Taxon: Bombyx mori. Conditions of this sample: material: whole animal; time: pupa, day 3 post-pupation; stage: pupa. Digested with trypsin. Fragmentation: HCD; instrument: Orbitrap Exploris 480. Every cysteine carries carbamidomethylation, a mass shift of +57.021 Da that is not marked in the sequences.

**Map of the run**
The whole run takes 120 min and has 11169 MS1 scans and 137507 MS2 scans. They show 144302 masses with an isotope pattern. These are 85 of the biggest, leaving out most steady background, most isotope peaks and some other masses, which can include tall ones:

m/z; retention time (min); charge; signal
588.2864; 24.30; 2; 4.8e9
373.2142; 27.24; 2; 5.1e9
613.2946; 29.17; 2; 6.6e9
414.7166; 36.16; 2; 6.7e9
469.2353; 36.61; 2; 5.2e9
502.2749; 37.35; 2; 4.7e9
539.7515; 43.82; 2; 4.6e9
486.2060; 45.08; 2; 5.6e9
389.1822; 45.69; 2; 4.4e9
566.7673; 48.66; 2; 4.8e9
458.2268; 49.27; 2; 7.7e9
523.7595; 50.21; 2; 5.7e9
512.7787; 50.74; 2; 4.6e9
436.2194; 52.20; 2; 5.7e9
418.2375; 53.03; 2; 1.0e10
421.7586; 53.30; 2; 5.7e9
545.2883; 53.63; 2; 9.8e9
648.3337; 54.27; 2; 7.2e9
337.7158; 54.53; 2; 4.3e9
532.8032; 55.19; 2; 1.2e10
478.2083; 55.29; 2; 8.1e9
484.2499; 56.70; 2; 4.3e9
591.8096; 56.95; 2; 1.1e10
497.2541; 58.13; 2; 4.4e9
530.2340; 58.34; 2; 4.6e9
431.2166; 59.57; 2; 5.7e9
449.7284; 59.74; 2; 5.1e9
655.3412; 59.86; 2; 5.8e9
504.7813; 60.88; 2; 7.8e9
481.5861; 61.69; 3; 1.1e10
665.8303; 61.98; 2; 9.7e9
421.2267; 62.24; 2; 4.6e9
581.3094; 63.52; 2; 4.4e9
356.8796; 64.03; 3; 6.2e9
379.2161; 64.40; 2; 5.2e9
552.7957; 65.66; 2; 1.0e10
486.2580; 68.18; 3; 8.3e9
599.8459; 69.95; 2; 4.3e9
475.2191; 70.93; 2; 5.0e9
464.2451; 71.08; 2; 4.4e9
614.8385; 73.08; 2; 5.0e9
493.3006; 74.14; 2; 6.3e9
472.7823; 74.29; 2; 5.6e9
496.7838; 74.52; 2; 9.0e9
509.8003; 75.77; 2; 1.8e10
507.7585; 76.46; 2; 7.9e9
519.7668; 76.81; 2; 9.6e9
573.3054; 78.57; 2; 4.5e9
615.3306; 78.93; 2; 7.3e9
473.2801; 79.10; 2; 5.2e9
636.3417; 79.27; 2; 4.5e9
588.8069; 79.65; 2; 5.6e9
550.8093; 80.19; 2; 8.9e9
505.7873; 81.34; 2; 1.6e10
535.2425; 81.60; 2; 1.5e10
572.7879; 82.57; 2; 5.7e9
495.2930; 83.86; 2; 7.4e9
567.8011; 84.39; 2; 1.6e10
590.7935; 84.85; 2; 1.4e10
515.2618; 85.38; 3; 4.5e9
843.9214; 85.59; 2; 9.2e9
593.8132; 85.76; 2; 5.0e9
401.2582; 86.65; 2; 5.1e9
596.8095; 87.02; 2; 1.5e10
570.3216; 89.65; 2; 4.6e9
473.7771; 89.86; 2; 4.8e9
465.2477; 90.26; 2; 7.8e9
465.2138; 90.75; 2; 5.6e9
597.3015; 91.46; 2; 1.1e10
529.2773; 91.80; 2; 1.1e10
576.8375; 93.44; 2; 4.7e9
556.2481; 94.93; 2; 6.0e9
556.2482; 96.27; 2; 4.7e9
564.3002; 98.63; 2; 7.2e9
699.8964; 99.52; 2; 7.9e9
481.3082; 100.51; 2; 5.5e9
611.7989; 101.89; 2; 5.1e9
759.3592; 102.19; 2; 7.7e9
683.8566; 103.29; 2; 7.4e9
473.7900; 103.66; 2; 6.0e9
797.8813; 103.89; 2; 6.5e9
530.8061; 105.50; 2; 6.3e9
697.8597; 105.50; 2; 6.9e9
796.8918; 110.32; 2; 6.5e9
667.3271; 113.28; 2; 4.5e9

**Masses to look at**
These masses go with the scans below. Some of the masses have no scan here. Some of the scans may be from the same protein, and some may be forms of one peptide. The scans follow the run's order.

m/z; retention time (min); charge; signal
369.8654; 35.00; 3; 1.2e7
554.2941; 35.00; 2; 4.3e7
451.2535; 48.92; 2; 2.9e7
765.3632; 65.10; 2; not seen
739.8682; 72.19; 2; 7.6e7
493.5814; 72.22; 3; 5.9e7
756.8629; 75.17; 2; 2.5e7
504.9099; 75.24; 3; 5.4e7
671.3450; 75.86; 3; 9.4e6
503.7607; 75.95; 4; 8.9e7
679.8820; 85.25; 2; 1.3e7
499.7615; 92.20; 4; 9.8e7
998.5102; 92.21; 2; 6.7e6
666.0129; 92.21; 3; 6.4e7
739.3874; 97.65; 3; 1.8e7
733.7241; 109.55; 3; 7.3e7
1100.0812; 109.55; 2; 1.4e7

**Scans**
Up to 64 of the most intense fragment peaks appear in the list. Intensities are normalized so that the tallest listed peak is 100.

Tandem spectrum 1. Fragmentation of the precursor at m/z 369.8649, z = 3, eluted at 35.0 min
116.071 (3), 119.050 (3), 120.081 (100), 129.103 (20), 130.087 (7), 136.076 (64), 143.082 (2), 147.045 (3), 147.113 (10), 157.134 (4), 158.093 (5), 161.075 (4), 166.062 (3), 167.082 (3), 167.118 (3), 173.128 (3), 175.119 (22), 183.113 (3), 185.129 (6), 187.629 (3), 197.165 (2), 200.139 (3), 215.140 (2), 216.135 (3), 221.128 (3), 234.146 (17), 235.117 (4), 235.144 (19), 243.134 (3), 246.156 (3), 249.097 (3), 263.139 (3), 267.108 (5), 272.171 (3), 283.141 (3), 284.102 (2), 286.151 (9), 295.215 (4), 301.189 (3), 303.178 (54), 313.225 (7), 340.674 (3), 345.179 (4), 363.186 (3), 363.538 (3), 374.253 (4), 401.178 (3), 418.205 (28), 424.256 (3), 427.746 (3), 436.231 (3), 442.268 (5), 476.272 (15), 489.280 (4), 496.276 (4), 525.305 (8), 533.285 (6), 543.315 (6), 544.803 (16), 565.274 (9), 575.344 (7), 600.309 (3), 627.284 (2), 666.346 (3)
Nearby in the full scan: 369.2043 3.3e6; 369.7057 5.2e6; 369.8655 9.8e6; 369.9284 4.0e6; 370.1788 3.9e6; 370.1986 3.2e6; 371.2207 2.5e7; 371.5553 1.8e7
Top candidate: KAIETFDQR
Certainty: high
Other possibilities: none found
Peak annotations:
175.119  y1
303.178  y2
418.205  y3
565.274  y4
283.141  y4++
200.139  b2
313.225  b3
442.268  b4
543.315  b5
158.093  y1-NH3
286.151  y2-NH3
401.178  y3-NH3
183.113  b2-NH3
295.215  b3-H2O
424.256  b4-H2O
525.305  b5-H2O
157.134  int AI-CO
185.129  int AI
215.140  int IE-CO
243.134  int IE
120.081  F immonium

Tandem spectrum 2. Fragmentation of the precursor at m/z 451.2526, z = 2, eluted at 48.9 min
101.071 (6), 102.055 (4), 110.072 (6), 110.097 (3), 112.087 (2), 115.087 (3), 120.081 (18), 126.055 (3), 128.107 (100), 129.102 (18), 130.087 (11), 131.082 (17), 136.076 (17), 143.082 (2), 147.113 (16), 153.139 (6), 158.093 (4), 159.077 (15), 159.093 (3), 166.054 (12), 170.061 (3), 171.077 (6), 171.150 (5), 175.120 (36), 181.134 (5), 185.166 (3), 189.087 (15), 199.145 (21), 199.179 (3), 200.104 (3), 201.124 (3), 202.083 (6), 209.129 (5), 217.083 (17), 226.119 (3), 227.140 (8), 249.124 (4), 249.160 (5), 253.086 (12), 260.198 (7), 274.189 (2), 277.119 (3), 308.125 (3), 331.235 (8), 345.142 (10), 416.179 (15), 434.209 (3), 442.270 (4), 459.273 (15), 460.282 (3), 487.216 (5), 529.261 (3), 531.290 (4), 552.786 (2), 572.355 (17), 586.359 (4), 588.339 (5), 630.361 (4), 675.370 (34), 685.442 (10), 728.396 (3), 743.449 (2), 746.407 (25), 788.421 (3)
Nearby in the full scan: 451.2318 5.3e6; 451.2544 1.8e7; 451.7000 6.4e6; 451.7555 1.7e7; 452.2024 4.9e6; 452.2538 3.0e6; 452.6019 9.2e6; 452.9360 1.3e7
Top candidate: [+42.0106]-LASEQALK
Certainty: fairly high
Other possibilities: none found
Peak annotations:
147.113  y1
260.198  y2
331.235  y3
588.339  y5
675.370  y6
746.407  y7
227.140  b2
129.102  y1-H2O
130.087  y1-NH3
442.270  y4-NH3
728.396  y7-H2O
209.129  b2-H2O
128.107  a1
199.145  a2
345.142  int SEQ
416.179  int ASEQ
101.071  Q immonium
102.055  E immonium

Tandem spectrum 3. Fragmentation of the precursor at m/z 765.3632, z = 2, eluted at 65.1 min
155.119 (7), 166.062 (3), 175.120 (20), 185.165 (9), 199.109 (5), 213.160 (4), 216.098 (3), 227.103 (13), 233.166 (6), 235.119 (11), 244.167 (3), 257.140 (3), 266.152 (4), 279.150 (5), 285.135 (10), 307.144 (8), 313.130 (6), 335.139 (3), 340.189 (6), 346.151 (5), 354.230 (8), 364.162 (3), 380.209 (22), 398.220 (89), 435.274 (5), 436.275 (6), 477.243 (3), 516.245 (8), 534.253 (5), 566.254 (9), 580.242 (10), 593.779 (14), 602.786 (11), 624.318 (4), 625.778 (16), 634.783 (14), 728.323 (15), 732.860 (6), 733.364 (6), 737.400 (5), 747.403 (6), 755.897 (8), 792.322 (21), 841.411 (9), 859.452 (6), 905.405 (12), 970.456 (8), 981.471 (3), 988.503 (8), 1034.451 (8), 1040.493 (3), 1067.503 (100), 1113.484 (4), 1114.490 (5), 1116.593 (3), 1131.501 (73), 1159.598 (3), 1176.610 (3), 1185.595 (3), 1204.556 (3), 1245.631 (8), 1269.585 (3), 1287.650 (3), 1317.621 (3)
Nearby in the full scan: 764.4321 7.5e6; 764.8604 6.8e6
Top candidate: LFHPELPDEM[+15.9949]ER selected as M+1
Certainty: high
Other possibilities: none found
Peak annotations:
175.120  y1
580.242  y4
792.322  y6
905.405  y7
1034.451  y8
1131.501  y9
566.254  y9++
634.783  y10++
398.220  b3
624.318  b5
737.400  b6
516.245  y4-CH4SO
728.323  y6-CH4SO
841.411  y7-CH4SO
970.456  y8-CH4SO
1067.503  y9-CH4SO
1113.484  y9-H2O
534.253  y9-CH4SO++
1204.556  y10-CH4SO
602.786  y10-CH4SO++
625.778  y10-H2O++
380.209  b3-H2O
233.166  a2
732.860  precursor-CH4SO++
199.109  int PE-CO
227.103  int PE
235.119  int HP
257.140  int FH-CO
285.135  int FH
340.189  int PEL
346.151  int HPE-H2O
364.162  int HPE
733.364  precursor-CH4SO++ 13C
1114.490  y9-H2O 13C

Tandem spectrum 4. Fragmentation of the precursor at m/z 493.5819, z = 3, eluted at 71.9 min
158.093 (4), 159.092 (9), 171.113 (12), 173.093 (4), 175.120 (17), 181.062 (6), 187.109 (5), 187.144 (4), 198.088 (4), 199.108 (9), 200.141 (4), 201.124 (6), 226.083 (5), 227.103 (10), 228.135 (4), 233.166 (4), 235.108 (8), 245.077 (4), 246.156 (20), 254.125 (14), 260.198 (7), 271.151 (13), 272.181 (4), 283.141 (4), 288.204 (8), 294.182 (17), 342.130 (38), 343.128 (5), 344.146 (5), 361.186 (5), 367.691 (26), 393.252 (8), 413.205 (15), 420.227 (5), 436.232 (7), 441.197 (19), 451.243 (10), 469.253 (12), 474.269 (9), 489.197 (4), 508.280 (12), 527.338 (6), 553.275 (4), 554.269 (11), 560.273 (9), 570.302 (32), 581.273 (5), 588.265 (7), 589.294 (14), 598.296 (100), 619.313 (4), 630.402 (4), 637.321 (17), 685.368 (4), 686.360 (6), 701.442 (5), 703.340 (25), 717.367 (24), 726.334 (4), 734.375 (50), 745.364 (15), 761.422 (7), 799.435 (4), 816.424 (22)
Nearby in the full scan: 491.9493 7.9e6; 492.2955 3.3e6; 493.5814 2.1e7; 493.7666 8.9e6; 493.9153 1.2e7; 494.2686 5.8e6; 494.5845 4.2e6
Top candidate: NRPTEFPEDVFK
Certainty: high
Other possibilities: none found
Peak annotations:
294.182  y2
393.252  y3
508.280  y4
637.321  y5
734.375  y6
367.691  y6++
271.151  b2
469.253  b4
598.296  b5
745.364  b6
619.313  y5-H2O
254.125  b2-NH3
451.243  b4-H2O
581.273  b5-NH3
570.302  a5
717.367  a6
171.113  int PT-CO
199.108  int PT
227.103  int PE
245.077  int ED
342.130  int PED
344.146  int EDV
441.197  int PEDV
489.197  int FPED
588.265  int PEDVF

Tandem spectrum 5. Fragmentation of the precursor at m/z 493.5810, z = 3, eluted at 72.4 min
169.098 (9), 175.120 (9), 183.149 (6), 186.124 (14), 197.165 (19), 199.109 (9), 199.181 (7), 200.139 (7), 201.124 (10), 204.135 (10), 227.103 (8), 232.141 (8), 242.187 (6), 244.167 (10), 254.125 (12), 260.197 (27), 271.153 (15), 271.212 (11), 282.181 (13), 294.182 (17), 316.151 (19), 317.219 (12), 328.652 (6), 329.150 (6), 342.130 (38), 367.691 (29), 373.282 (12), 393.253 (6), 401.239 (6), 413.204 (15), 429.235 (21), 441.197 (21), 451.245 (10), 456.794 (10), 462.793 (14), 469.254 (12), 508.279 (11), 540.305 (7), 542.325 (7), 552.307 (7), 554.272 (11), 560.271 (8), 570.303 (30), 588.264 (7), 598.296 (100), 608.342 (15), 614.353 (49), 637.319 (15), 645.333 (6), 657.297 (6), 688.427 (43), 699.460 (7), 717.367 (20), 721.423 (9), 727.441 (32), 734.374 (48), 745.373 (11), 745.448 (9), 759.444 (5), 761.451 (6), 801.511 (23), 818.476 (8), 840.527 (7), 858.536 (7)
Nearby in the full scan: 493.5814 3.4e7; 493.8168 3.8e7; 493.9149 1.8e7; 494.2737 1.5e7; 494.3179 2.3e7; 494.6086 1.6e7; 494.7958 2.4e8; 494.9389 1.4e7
Same precursor as scan 4. Recurring here: scan 4's b5, b6, y2, y3, y4, y5, y6 and y6++.
Top candidate: NRPTEFPEDVFK
Certainty: high
Other possibilities: none found
Peak annotations:
294.182  y2
393.253  y3
508.279  y4
637.319  y5
734.374  y6
367.691  y6++
271.153  b2
469.254  b4
598.296  b5
745.373  b6
254.125  b2-NH3
451.245  b4-H2O
413.204  b7-NH3++
570.303  a5
717.367  a6
342.130  int PED
441.197  int PEDV
588.264  int PEDVF

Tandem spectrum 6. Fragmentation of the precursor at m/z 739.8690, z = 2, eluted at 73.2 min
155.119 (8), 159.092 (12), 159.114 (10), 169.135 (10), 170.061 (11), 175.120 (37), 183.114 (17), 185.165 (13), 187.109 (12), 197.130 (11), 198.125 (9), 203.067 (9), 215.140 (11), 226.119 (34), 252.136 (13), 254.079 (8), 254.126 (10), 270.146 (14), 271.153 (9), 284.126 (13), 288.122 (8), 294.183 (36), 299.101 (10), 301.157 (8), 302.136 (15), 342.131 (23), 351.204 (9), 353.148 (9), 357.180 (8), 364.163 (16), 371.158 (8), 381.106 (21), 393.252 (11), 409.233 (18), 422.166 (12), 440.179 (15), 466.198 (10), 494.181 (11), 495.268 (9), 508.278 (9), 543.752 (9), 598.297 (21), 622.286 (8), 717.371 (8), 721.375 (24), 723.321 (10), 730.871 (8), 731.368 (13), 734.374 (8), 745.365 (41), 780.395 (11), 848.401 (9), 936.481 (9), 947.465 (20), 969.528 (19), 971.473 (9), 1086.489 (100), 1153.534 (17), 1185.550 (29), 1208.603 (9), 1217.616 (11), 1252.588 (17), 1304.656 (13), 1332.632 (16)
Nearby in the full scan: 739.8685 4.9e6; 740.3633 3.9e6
Same neutral mass as scan 4, at another charge. The peaks in common include scan 4's b2, b5, b6, y2, y3, y4 and y6.
Top candidate: NRPTEFPEDVFK
Certainty: high
Other possibilities: none found
Peak annotations:
294.183  y2
393.252  y3
508.278  y4
734.374  y6
1208.603  y10
271.153  b2
598.297  b5
745.365  b6
971.473  b8
1086.489  b9
543.752  b9++
1185.550  b10
1332.632  b11
254.126  b2-NH3
717.371  a6
730.871  precursor-H2O++
731.368  precursor-NH3++
342.131  int PED

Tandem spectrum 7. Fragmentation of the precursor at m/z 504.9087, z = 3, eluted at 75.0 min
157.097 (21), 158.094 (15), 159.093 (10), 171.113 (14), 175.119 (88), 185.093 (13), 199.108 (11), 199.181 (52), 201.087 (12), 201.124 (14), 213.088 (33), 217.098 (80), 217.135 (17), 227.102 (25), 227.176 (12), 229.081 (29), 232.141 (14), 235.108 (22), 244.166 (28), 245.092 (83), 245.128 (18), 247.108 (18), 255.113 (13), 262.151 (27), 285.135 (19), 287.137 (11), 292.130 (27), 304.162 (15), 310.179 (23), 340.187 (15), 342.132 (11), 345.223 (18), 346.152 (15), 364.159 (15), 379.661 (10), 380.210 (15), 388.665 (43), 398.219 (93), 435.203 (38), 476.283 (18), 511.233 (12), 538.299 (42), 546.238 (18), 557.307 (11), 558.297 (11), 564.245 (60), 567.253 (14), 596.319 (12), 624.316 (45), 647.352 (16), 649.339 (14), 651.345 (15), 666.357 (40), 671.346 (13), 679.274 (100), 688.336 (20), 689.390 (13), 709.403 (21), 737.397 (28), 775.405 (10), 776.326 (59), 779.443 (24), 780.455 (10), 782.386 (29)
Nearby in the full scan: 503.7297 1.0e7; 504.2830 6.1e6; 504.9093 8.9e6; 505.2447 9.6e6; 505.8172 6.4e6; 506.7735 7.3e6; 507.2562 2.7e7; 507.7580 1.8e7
Top candidate: LFHPELPDEMER
Certainty: high
Other possibilities: none found
Peak annotations:
175.119  y1
304.162  y2
435.203  y3
564.245  y4
679.274  y5
776.326  y6
388.665  y6++
398.219  b3
624.316  b5
737.397  b6
158.094  y1-NH3
287.137  y2-NH3
546.238  y4-H2O
379.661  y6-H2O++
380.210  b3-H2O
596.319  a5
709.403  a6
340.187  int PEL
342.132  int PDE
511.233  int FHPE

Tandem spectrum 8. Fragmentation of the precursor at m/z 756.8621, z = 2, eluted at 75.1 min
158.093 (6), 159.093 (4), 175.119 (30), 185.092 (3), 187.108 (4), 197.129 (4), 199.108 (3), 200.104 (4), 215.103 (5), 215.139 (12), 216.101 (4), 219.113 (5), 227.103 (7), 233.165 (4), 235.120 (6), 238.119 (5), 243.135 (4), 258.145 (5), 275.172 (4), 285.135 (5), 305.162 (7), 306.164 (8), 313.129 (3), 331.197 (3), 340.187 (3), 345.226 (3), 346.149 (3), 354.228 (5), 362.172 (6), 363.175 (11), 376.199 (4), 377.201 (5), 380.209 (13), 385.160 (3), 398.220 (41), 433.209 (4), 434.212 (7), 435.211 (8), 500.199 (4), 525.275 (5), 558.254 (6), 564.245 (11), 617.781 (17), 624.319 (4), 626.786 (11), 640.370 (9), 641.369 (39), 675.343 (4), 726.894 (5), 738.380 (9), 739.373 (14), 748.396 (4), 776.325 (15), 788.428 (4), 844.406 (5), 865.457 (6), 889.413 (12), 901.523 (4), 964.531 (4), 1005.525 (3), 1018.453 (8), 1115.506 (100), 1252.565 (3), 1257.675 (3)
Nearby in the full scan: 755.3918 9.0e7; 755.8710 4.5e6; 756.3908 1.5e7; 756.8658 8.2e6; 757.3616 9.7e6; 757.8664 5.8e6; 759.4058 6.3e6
Same neutral mass as scan 7, in a different charge state and at about the same time. Recurring here: that scan's b3, b5, y1, y4 and y6.
Top candidate: LFHPELPDEMER
Certainty: high
Other possibilities: none found
Peak annotations:
175.119  y1
564.245  y4
776.325  y6
889.413  y7
1018.453  y8
1115.506  y9
558.254  y9++
1252.565  y10
626.786  y10++
398.220  b3
624.319  b5
158.093  y1-NH3
617.781  y10-H2O++
380.209  b3-H2O
233.165  a2
199.108  int PE-CO
215.139  int EL-CO
227.103  int PE
235.120  int HP
243.135  int EL
285.135  int FH
340.187  int PEL

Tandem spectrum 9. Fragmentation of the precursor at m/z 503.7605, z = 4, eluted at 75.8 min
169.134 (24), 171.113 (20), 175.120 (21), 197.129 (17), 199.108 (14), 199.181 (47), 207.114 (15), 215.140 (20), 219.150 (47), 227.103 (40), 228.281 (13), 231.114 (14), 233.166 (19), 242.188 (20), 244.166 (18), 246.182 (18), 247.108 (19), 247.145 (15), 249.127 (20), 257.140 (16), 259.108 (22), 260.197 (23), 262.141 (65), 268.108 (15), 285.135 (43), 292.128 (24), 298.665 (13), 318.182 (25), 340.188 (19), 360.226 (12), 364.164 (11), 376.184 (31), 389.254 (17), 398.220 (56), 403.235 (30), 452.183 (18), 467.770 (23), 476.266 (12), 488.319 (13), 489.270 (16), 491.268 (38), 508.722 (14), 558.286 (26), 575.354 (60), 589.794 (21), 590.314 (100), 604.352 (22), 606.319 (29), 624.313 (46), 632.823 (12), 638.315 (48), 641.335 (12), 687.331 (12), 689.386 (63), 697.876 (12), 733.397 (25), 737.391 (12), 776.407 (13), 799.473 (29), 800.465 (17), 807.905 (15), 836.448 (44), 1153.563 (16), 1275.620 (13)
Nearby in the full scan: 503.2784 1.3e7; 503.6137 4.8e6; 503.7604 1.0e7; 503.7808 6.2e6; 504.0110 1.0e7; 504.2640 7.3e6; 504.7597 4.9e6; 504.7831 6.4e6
Relative to scan 8, this peptide measures about 499.30 Da heavier. The peaks in common include scan 8's b3 and b5. Moved by the same mass, divided by the ion's charge: scan 8's y6 to 1275.620 (y10 here), y9++ to 807.905 (y13++ here).
Top candidate: LFHPELPDEM[+15.9949]EREILK
Certainty: fairly high
Other possibilities: none found
Peak annotations:
260.197  y2
589.794  y9++
1275.620  y10
638.315  y10++
807.905  y13++
398.220  b3
624.313  b5
737.391  b6
242.188  y2-H2O
606.319  y10-CH4SO++
233.166  a2

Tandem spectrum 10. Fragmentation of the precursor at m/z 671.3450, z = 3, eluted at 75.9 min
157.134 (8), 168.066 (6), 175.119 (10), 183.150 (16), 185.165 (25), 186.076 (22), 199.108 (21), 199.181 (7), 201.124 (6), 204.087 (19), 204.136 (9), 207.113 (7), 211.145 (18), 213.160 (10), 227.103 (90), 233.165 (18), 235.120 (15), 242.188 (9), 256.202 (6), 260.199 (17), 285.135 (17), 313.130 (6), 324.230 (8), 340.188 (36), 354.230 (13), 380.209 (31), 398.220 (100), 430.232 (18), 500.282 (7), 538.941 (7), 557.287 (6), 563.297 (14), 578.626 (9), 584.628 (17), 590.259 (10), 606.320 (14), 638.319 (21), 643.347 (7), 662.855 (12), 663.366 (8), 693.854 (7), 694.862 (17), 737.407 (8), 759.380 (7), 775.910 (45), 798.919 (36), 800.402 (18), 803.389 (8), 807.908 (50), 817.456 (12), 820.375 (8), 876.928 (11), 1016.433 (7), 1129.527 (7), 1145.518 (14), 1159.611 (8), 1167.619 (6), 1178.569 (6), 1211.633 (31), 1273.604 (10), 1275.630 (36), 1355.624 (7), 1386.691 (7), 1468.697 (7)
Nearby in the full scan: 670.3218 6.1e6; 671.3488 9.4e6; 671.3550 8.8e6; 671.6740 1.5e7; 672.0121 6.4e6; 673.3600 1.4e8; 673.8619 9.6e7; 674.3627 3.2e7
The same neutral mass as scan 9, in a different charge state and at about the same time. Shared peaks include scan 9's b3, b6, y2, y10, y10++ and y13++.
Top candidate: LFHPELPDEM[+15.9949]EREILK
Certainty: fairly high
Other possibilities: none found
Peak annotations:
260.199  y2
1178.569  y9
1275.630  y10
638.319  y10++
694.862  y11++
759.380  y12++
807.908  y13++
538.941  y13+++
584.628  y14+++
398.220  b3
737.407  b6
820.375  b13++
876.928  b14++
242.188  y2-H2O
1211.633  y10-CH4SO
606.320  y10-CH4SO++
775.910  y13-CH4SO++
380.209  b3-H2O
233.165  a2
340.188  int PEL

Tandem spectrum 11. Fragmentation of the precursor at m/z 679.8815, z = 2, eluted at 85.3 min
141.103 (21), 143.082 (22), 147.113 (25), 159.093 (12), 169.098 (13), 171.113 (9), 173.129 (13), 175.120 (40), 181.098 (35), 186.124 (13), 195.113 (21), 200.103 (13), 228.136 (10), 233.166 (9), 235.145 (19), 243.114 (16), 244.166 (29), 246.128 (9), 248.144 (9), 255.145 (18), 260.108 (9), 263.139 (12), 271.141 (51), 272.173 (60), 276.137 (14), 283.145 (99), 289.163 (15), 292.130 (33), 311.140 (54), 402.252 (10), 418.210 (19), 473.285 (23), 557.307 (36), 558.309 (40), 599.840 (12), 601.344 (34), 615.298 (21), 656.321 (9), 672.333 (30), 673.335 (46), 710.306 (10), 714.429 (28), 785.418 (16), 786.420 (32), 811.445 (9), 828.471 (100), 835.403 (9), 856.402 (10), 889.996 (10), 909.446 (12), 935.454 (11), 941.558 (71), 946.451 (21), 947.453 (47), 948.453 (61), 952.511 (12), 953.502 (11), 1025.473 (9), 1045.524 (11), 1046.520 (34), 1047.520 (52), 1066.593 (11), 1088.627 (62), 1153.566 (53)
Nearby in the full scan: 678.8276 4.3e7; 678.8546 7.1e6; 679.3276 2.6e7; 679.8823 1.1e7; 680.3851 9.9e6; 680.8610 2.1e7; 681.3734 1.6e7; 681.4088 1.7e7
Top candidate: AAQFINLQAINR
Certainty: high
Other possibilities: none found
Peak annotations:
175.120  y1
289.163  y2
402.252  y3
473.285  y4
601.344  y5
714.429  y6
828.471  y7
941.558  y8
1088.627  y9
143.082  b2
271.141  b3
418.210  b4
811.445  y7-NH3

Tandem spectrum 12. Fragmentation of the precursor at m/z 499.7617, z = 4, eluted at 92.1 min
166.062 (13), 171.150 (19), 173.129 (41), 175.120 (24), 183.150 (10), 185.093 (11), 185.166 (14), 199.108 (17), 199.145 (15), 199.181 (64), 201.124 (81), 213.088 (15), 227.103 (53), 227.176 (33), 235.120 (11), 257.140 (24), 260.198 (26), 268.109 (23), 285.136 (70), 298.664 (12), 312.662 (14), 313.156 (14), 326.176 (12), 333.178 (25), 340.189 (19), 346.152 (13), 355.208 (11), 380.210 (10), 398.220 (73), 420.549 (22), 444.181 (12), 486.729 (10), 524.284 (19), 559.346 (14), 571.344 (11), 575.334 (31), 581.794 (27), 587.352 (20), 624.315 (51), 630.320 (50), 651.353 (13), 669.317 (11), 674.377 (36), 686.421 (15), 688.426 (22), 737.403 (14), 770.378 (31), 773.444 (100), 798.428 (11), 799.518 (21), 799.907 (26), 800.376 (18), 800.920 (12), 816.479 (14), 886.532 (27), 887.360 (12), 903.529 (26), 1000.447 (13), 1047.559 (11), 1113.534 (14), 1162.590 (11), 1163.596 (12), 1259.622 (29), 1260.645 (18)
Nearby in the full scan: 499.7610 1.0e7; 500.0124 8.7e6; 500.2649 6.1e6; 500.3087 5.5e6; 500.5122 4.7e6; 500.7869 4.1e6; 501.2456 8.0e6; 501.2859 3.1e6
Against scan 9, the neutral mass is about 16.00 Da lighter. Recurring here: that scan's b3, b5, b6 and y2. Shifted by that mass, divided by the ion's charge: scan 9's y9++ to 581.794, y10 to 1259.622, y10++ to 630.320, y13++ to 799.907.
Top candidate: LFHPELPDEMEREILK
Certainty: fairly high
Other possibilities: none found
Peak annotations:
260.198  y2
1047.559  y8
524.284  y8++
1162.590  y9
581.794  y9++
1259.622  y10
630.320  y10++
420.549  y10+++
799.907  y13++
398.220  b3
624.315  b5
312.662  b5++
737.403  b6
380.210  b3-H2O
340.189  int PEL
1163.596  y9 13C
Probably co-isolated: LLVDLIGEK (2+, m/z 500.31): b2 227.176, y3 333.178, y5 559.346, y6 674.377, y7 773.444, y8 886.532

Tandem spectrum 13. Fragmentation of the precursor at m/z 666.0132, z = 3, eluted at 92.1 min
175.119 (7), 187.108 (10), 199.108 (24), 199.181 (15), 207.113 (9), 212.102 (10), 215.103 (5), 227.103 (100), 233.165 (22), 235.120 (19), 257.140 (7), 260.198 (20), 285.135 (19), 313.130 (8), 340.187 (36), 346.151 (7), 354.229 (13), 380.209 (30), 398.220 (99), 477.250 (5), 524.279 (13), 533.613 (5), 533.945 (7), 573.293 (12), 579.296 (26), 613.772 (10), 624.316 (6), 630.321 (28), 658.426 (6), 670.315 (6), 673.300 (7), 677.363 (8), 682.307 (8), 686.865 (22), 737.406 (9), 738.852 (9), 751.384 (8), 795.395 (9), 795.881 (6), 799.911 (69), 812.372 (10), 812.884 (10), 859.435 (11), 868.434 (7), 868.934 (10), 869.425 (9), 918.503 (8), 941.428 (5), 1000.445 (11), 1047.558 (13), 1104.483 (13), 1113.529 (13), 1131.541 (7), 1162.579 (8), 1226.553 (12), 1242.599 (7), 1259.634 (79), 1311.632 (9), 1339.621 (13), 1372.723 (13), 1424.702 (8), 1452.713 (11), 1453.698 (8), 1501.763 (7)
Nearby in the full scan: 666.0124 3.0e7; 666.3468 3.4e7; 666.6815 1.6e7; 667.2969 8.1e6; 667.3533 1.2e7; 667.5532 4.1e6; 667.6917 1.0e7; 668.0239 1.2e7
The same neutral mass as scan 12, in a different charge state and at about the same time. Recurring here: that scan's b6, y2, y8, y8++, y9, y10, y10++ and y13++.
Top candidate: LFHPELPDEMEREILK
Certainty: high
Other possibilities: none found
Peak annotations:
260.198  y2
658.426  y5
918.503  y7
1047.558  y8
524.279  y8++
1162.579  y9
1259.634  y10
630.321  y10++
1372.723  y11
686.865  y11++
1501.763  y12
751.384  y12++
799.911  y13++
533.613  y13+++
868.434  y14++
579.296  y14+++
398.220  b3
624.316  b5
737.406  b6
812.372  b13++
1242.599  y10-NH3
859.435  y14-H2O++
380.209  b3-H2O
738.852  b12-H2O++
233.165  a2
199.108  int PE-CO
227.103  int PE
235.120  int HP
257.140  int FH-CO
285.135  int FH
340.187  int PEL
477.250  int HPEL
533.945  y13+++ 13C
868.934  y14++ 13C

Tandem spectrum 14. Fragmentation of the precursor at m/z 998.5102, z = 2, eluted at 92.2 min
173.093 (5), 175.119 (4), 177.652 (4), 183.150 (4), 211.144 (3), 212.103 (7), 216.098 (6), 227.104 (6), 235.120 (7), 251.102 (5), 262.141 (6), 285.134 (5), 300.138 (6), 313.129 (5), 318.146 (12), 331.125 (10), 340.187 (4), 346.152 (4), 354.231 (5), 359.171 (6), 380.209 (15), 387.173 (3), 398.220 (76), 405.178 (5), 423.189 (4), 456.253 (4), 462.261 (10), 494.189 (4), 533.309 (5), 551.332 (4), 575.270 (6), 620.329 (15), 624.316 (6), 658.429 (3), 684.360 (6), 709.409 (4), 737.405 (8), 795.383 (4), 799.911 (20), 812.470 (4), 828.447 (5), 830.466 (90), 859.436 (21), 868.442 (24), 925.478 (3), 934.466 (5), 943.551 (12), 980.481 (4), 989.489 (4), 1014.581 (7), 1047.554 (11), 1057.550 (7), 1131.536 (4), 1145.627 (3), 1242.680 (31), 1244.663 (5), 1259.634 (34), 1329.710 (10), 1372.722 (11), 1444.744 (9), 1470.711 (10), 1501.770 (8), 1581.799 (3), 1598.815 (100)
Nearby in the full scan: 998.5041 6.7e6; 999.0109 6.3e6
The same neutral mass as scan 12, in a different charge state and at about the same time. Recurring here: that scan's b3, b5, b6, y8, y10 and y13++.
Top candidate: LFHPELPDEMEREILK
Certainty: fairly high
Other possibilities: none found
Peak annotations:
658.429  y5
1047.554  y8
1259.634  y10
1372.722  y11
1501.770  y12
1598.815  y13
799.911  y13++
868.442  y14++
398.220  b3
624.316  b5
737.405  b6
1581.799  y13-NH3
859.436  y14-H2O++
380.209  b3-H2O
709.409  a6
183.150  int LP-CO
211.144  int LP
227.104  int PE
235.120  int HP
285.134  int FH
340.187  int PEL
Probably co-isolated: ATYSQDSPMAIPISASIDK (2+, m/z 997.99): b2 173.093, y2 262.141, b4 423.189, y4 462.261, y6 620.329, y8 830.466, y9 943.551, y10 1014.581, y11 1145.627, y12 1242.680, y13 1329.710, y14 1444.744

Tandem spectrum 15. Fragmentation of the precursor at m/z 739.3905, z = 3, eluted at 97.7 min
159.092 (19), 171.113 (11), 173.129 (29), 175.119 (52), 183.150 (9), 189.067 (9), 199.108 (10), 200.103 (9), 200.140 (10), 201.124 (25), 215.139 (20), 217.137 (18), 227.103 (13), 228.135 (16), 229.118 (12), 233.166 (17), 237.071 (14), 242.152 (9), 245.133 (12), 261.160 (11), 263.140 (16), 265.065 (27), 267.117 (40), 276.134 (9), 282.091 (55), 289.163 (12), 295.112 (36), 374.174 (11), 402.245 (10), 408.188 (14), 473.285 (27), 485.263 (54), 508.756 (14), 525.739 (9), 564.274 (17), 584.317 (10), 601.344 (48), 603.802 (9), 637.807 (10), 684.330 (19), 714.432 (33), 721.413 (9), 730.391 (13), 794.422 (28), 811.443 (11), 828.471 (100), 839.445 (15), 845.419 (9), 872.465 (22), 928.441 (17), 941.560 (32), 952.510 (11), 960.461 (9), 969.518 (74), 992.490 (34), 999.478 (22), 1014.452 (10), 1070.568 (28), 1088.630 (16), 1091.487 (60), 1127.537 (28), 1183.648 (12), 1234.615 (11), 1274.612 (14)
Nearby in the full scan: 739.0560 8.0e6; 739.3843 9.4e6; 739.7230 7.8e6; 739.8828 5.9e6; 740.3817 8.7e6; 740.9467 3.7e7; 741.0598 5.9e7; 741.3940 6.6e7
Top candidate: LSLM[+15.9949]QHMAAQFINLQAINR selected as M+1
Certainty: low
Other possibilities: LSLMQHM[+15.9949]AAQFINLQAINR selected as M+1 [low]
Peak annotations (first sequence):
175.119  y1
289.163  y2
402.245  y3
473.285  y4
601.344  y5
714.432  y6
828.471  y7
941.560  y8
1088.630  y9
201.124  b2
928.441  b8
999.478  b9
1127.537  b10
564.274  b10++
1274.612  b11
637.807  b11++
584.317  y5-NH3
811.443  y7-NH3
173.129  a2

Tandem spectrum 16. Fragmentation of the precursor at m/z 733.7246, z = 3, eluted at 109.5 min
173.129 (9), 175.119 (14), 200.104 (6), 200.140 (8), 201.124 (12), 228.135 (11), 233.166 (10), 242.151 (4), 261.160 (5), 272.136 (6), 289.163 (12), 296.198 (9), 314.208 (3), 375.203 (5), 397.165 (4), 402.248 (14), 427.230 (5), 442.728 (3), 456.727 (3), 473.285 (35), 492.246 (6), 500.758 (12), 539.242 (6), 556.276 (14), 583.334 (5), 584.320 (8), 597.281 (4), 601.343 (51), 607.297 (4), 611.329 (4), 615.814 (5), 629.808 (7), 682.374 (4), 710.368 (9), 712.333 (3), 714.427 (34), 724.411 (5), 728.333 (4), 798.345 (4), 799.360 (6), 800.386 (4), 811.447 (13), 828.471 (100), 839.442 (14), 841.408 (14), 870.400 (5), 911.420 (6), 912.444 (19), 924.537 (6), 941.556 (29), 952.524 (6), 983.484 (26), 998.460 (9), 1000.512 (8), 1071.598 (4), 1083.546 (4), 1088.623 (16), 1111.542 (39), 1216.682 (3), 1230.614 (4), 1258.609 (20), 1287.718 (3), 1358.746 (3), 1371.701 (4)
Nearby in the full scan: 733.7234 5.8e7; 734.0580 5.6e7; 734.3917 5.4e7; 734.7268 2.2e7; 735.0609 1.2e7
Against scan 11, this peptide measures about 840.40 Da heavier. Shared peaks include that scan's y2, y3, y4, y5, y6, y7, y8 and y9. Shifted by that mass: that scan's b2 to 983.484 (b9 here), b3 to 1111.542 (b10 here), b4 to 1258.609 (b11 here).
Top candidate: LSLMQHMAAQFINLQAINR
Certainty: high
Other possibilities: none found
Peak annotations:
175.119  y1
289.163  y2
402.248  y3
473.285  y4
601.343  y5
714.427  y6
828.471  y7
941.556  y8
1088.623  y9
1216.682  y10
1287.718  y11
1358.746  y12
201.124  b2
314.208  b3
710.368  b6
841.408  b7
912.444  b8
456.727  b8++
983.484  b9
492.246  b9++
1111.542  b10
556.276  b10++
1258.609  b11
629.808  b11++
1371.701  b12
272.136  y2-NH3
584.320  y5-NH3
811.447  y7-NH3
924.537  y8-NH3
1071.598  y9-NH3
296.198  b3-H2O
173.129  a2
682.374  a6
1083.546  a10
1230.614  a11
200.104  int AQ
200.140  int IN-CO
228.135  int IN
233.166  int FI-CO
242.151  int LQ
261.160  int FI
375.203  int FIN
397.165  int MQH
427.230  int NLQA

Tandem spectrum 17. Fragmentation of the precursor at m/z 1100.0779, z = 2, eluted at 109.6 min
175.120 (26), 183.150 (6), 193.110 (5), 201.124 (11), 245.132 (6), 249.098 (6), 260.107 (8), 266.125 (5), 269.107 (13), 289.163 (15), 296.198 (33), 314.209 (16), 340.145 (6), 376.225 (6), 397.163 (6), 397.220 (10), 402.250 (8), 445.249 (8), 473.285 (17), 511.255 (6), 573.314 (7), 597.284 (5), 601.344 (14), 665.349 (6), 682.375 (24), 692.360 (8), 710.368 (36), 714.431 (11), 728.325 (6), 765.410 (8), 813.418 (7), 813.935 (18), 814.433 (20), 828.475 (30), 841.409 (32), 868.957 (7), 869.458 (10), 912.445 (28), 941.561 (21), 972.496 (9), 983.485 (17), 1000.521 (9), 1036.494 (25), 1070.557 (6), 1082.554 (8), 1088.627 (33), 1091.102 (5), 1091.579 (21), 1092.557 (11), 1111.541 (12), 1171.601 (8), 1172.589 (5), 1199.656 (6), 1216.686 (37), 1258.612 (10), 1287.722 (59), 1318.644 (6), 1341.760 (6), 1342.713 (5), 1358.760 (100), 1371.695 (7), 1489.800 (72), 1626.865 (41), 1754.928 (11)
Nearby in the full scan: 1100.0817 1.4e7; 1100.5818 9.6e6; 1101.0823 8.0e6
The same neutral mass as scan 16, in a different charge state and at about the same time. The peaks in common include scan 16's y5, y6, y7, y8, y9, y10, y11 and y12.
Top candidate: LSLMQHMAAQFINLQAINR
Certainty: high
Other possibilities: none found
Peak annotations:
175.120  y1
289.163  y2
402.250  y3
473.285  y4
601.344  y5
714.431  y6
828.475  y7
941.561  y8
1088.627  y9
1216.686  y10
1287.722  y11
1358.760  y12
1489.800  y13
1626.865  y14
813.935  y14++
1754.928  y15
201.124  b2
314.209  b3
445.249  b4
573.314  b5
710.368  b6
841.409  b7
912.445  b8
983.485  b9
1111.541  b10
1258.612  b11
1371.695  b12
1199.656  y10-NH3
869.458  y15-NH3++
296.198  b3-H2O
692.360  b6-H2O
682.375  a6
813.418  a7
1091.579  precursor-NH3++
245.132  int LM
260.107  int MQ
266.125  int QH
269.107  int HM
340.145  int HMA
814.433  y14++ 13C

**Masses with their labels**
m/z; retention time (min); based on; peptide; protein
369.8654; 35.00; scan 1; KAIETFDQR; GB1/RHD3-type G domain-containing protein (A0A8R2ANI8)
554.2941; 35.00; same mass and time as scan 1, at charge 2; KAIETFDQR; GB1/RHD3-type G domain-containing protein (A0A8R2ANI8)
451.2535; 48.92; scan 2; [+42.0106]-LASEQALK; GB1/RHD3-type G domain-containing protein (A0A8R2ANI8)
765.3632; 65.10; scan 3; LFHPELPDEM[+15.9949]ER selected as M+1; GB1/RHD3-type G domain-containing protein (A0A8R2ANI8)
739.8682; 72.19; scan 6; NRPTEFPEDVFK; GB1/RHD3-type G domain-containing protein (A0A8R2ANI8)
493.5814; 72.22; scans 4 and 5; NRPTEFPEDVFK; GB1/RHD3-type G domain-containing protein (A0A8R2ANI8)
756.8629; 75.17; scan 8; LFHPELPDEMER; GB1/RHD3-type G domain-containing protein (A0A8R2ANI8)
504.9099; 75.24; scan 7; LFHPELPDEMER; GB1/RHD3-type G domain-containing protein (A0A8R2ANI8)
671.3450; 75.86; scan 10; LFHPELPDEM[+15.9949]EREILK; GB1/RHD3-type G domain-containing protein (A0A8R2ANI8)
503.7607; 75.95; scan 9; LFHPELPDEM[+15.9949]EREILK; GB1/RHD3-type G domain-containing protein (A0A8R2ANI8)
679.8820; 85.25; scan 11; AAQFINLQAINR; GB1/RHD3-type G domain-containing protein (A0A8R2ANI8)
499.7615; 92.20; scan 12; LFHPELPDEMEREILK; GB1/RHD3-type G domain-containing protein (A0A8R2ANI8)
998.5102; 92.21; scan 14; LFHPELPDEMEREILK; GB1/RHD3-type G domain-containing protein (A0A8R2ANI8)
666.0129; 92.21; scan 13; LFHPELPDEMEREILK; GB1/RHD3-type G domain-containing protein (A0A8R2ANI8)
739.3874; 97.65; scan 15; LSLM[+15.9949]QHMAAQFINLQAINR selected as M+1 (site uncertain); GB1/RHD3-type G domain-containing protein (A0A8R2ANI8)
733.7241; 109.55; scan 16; LSLMQHMAAQFINLQAINR; GB1/RHD3-type G domain-containing protein (A0A8R2ANI8)
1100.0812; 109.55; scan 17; LSLMQHMAAQFINLQAINR; GB1/RHD3-type G domain-containing protein (A0A8R2ANI8)

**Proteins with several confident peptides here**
- Scans 1, 2, 3, 4, 5, 6, 7, 8, 9, 10, 11, 12, 13, 14, 15, 16 and 17: 7 peptides of GB1/RHD3-type G domain-containing protein (101737960, A0A8R2ANI8). These scans cover residues 539-547, 549-579 and 619-642 of its 745 residues.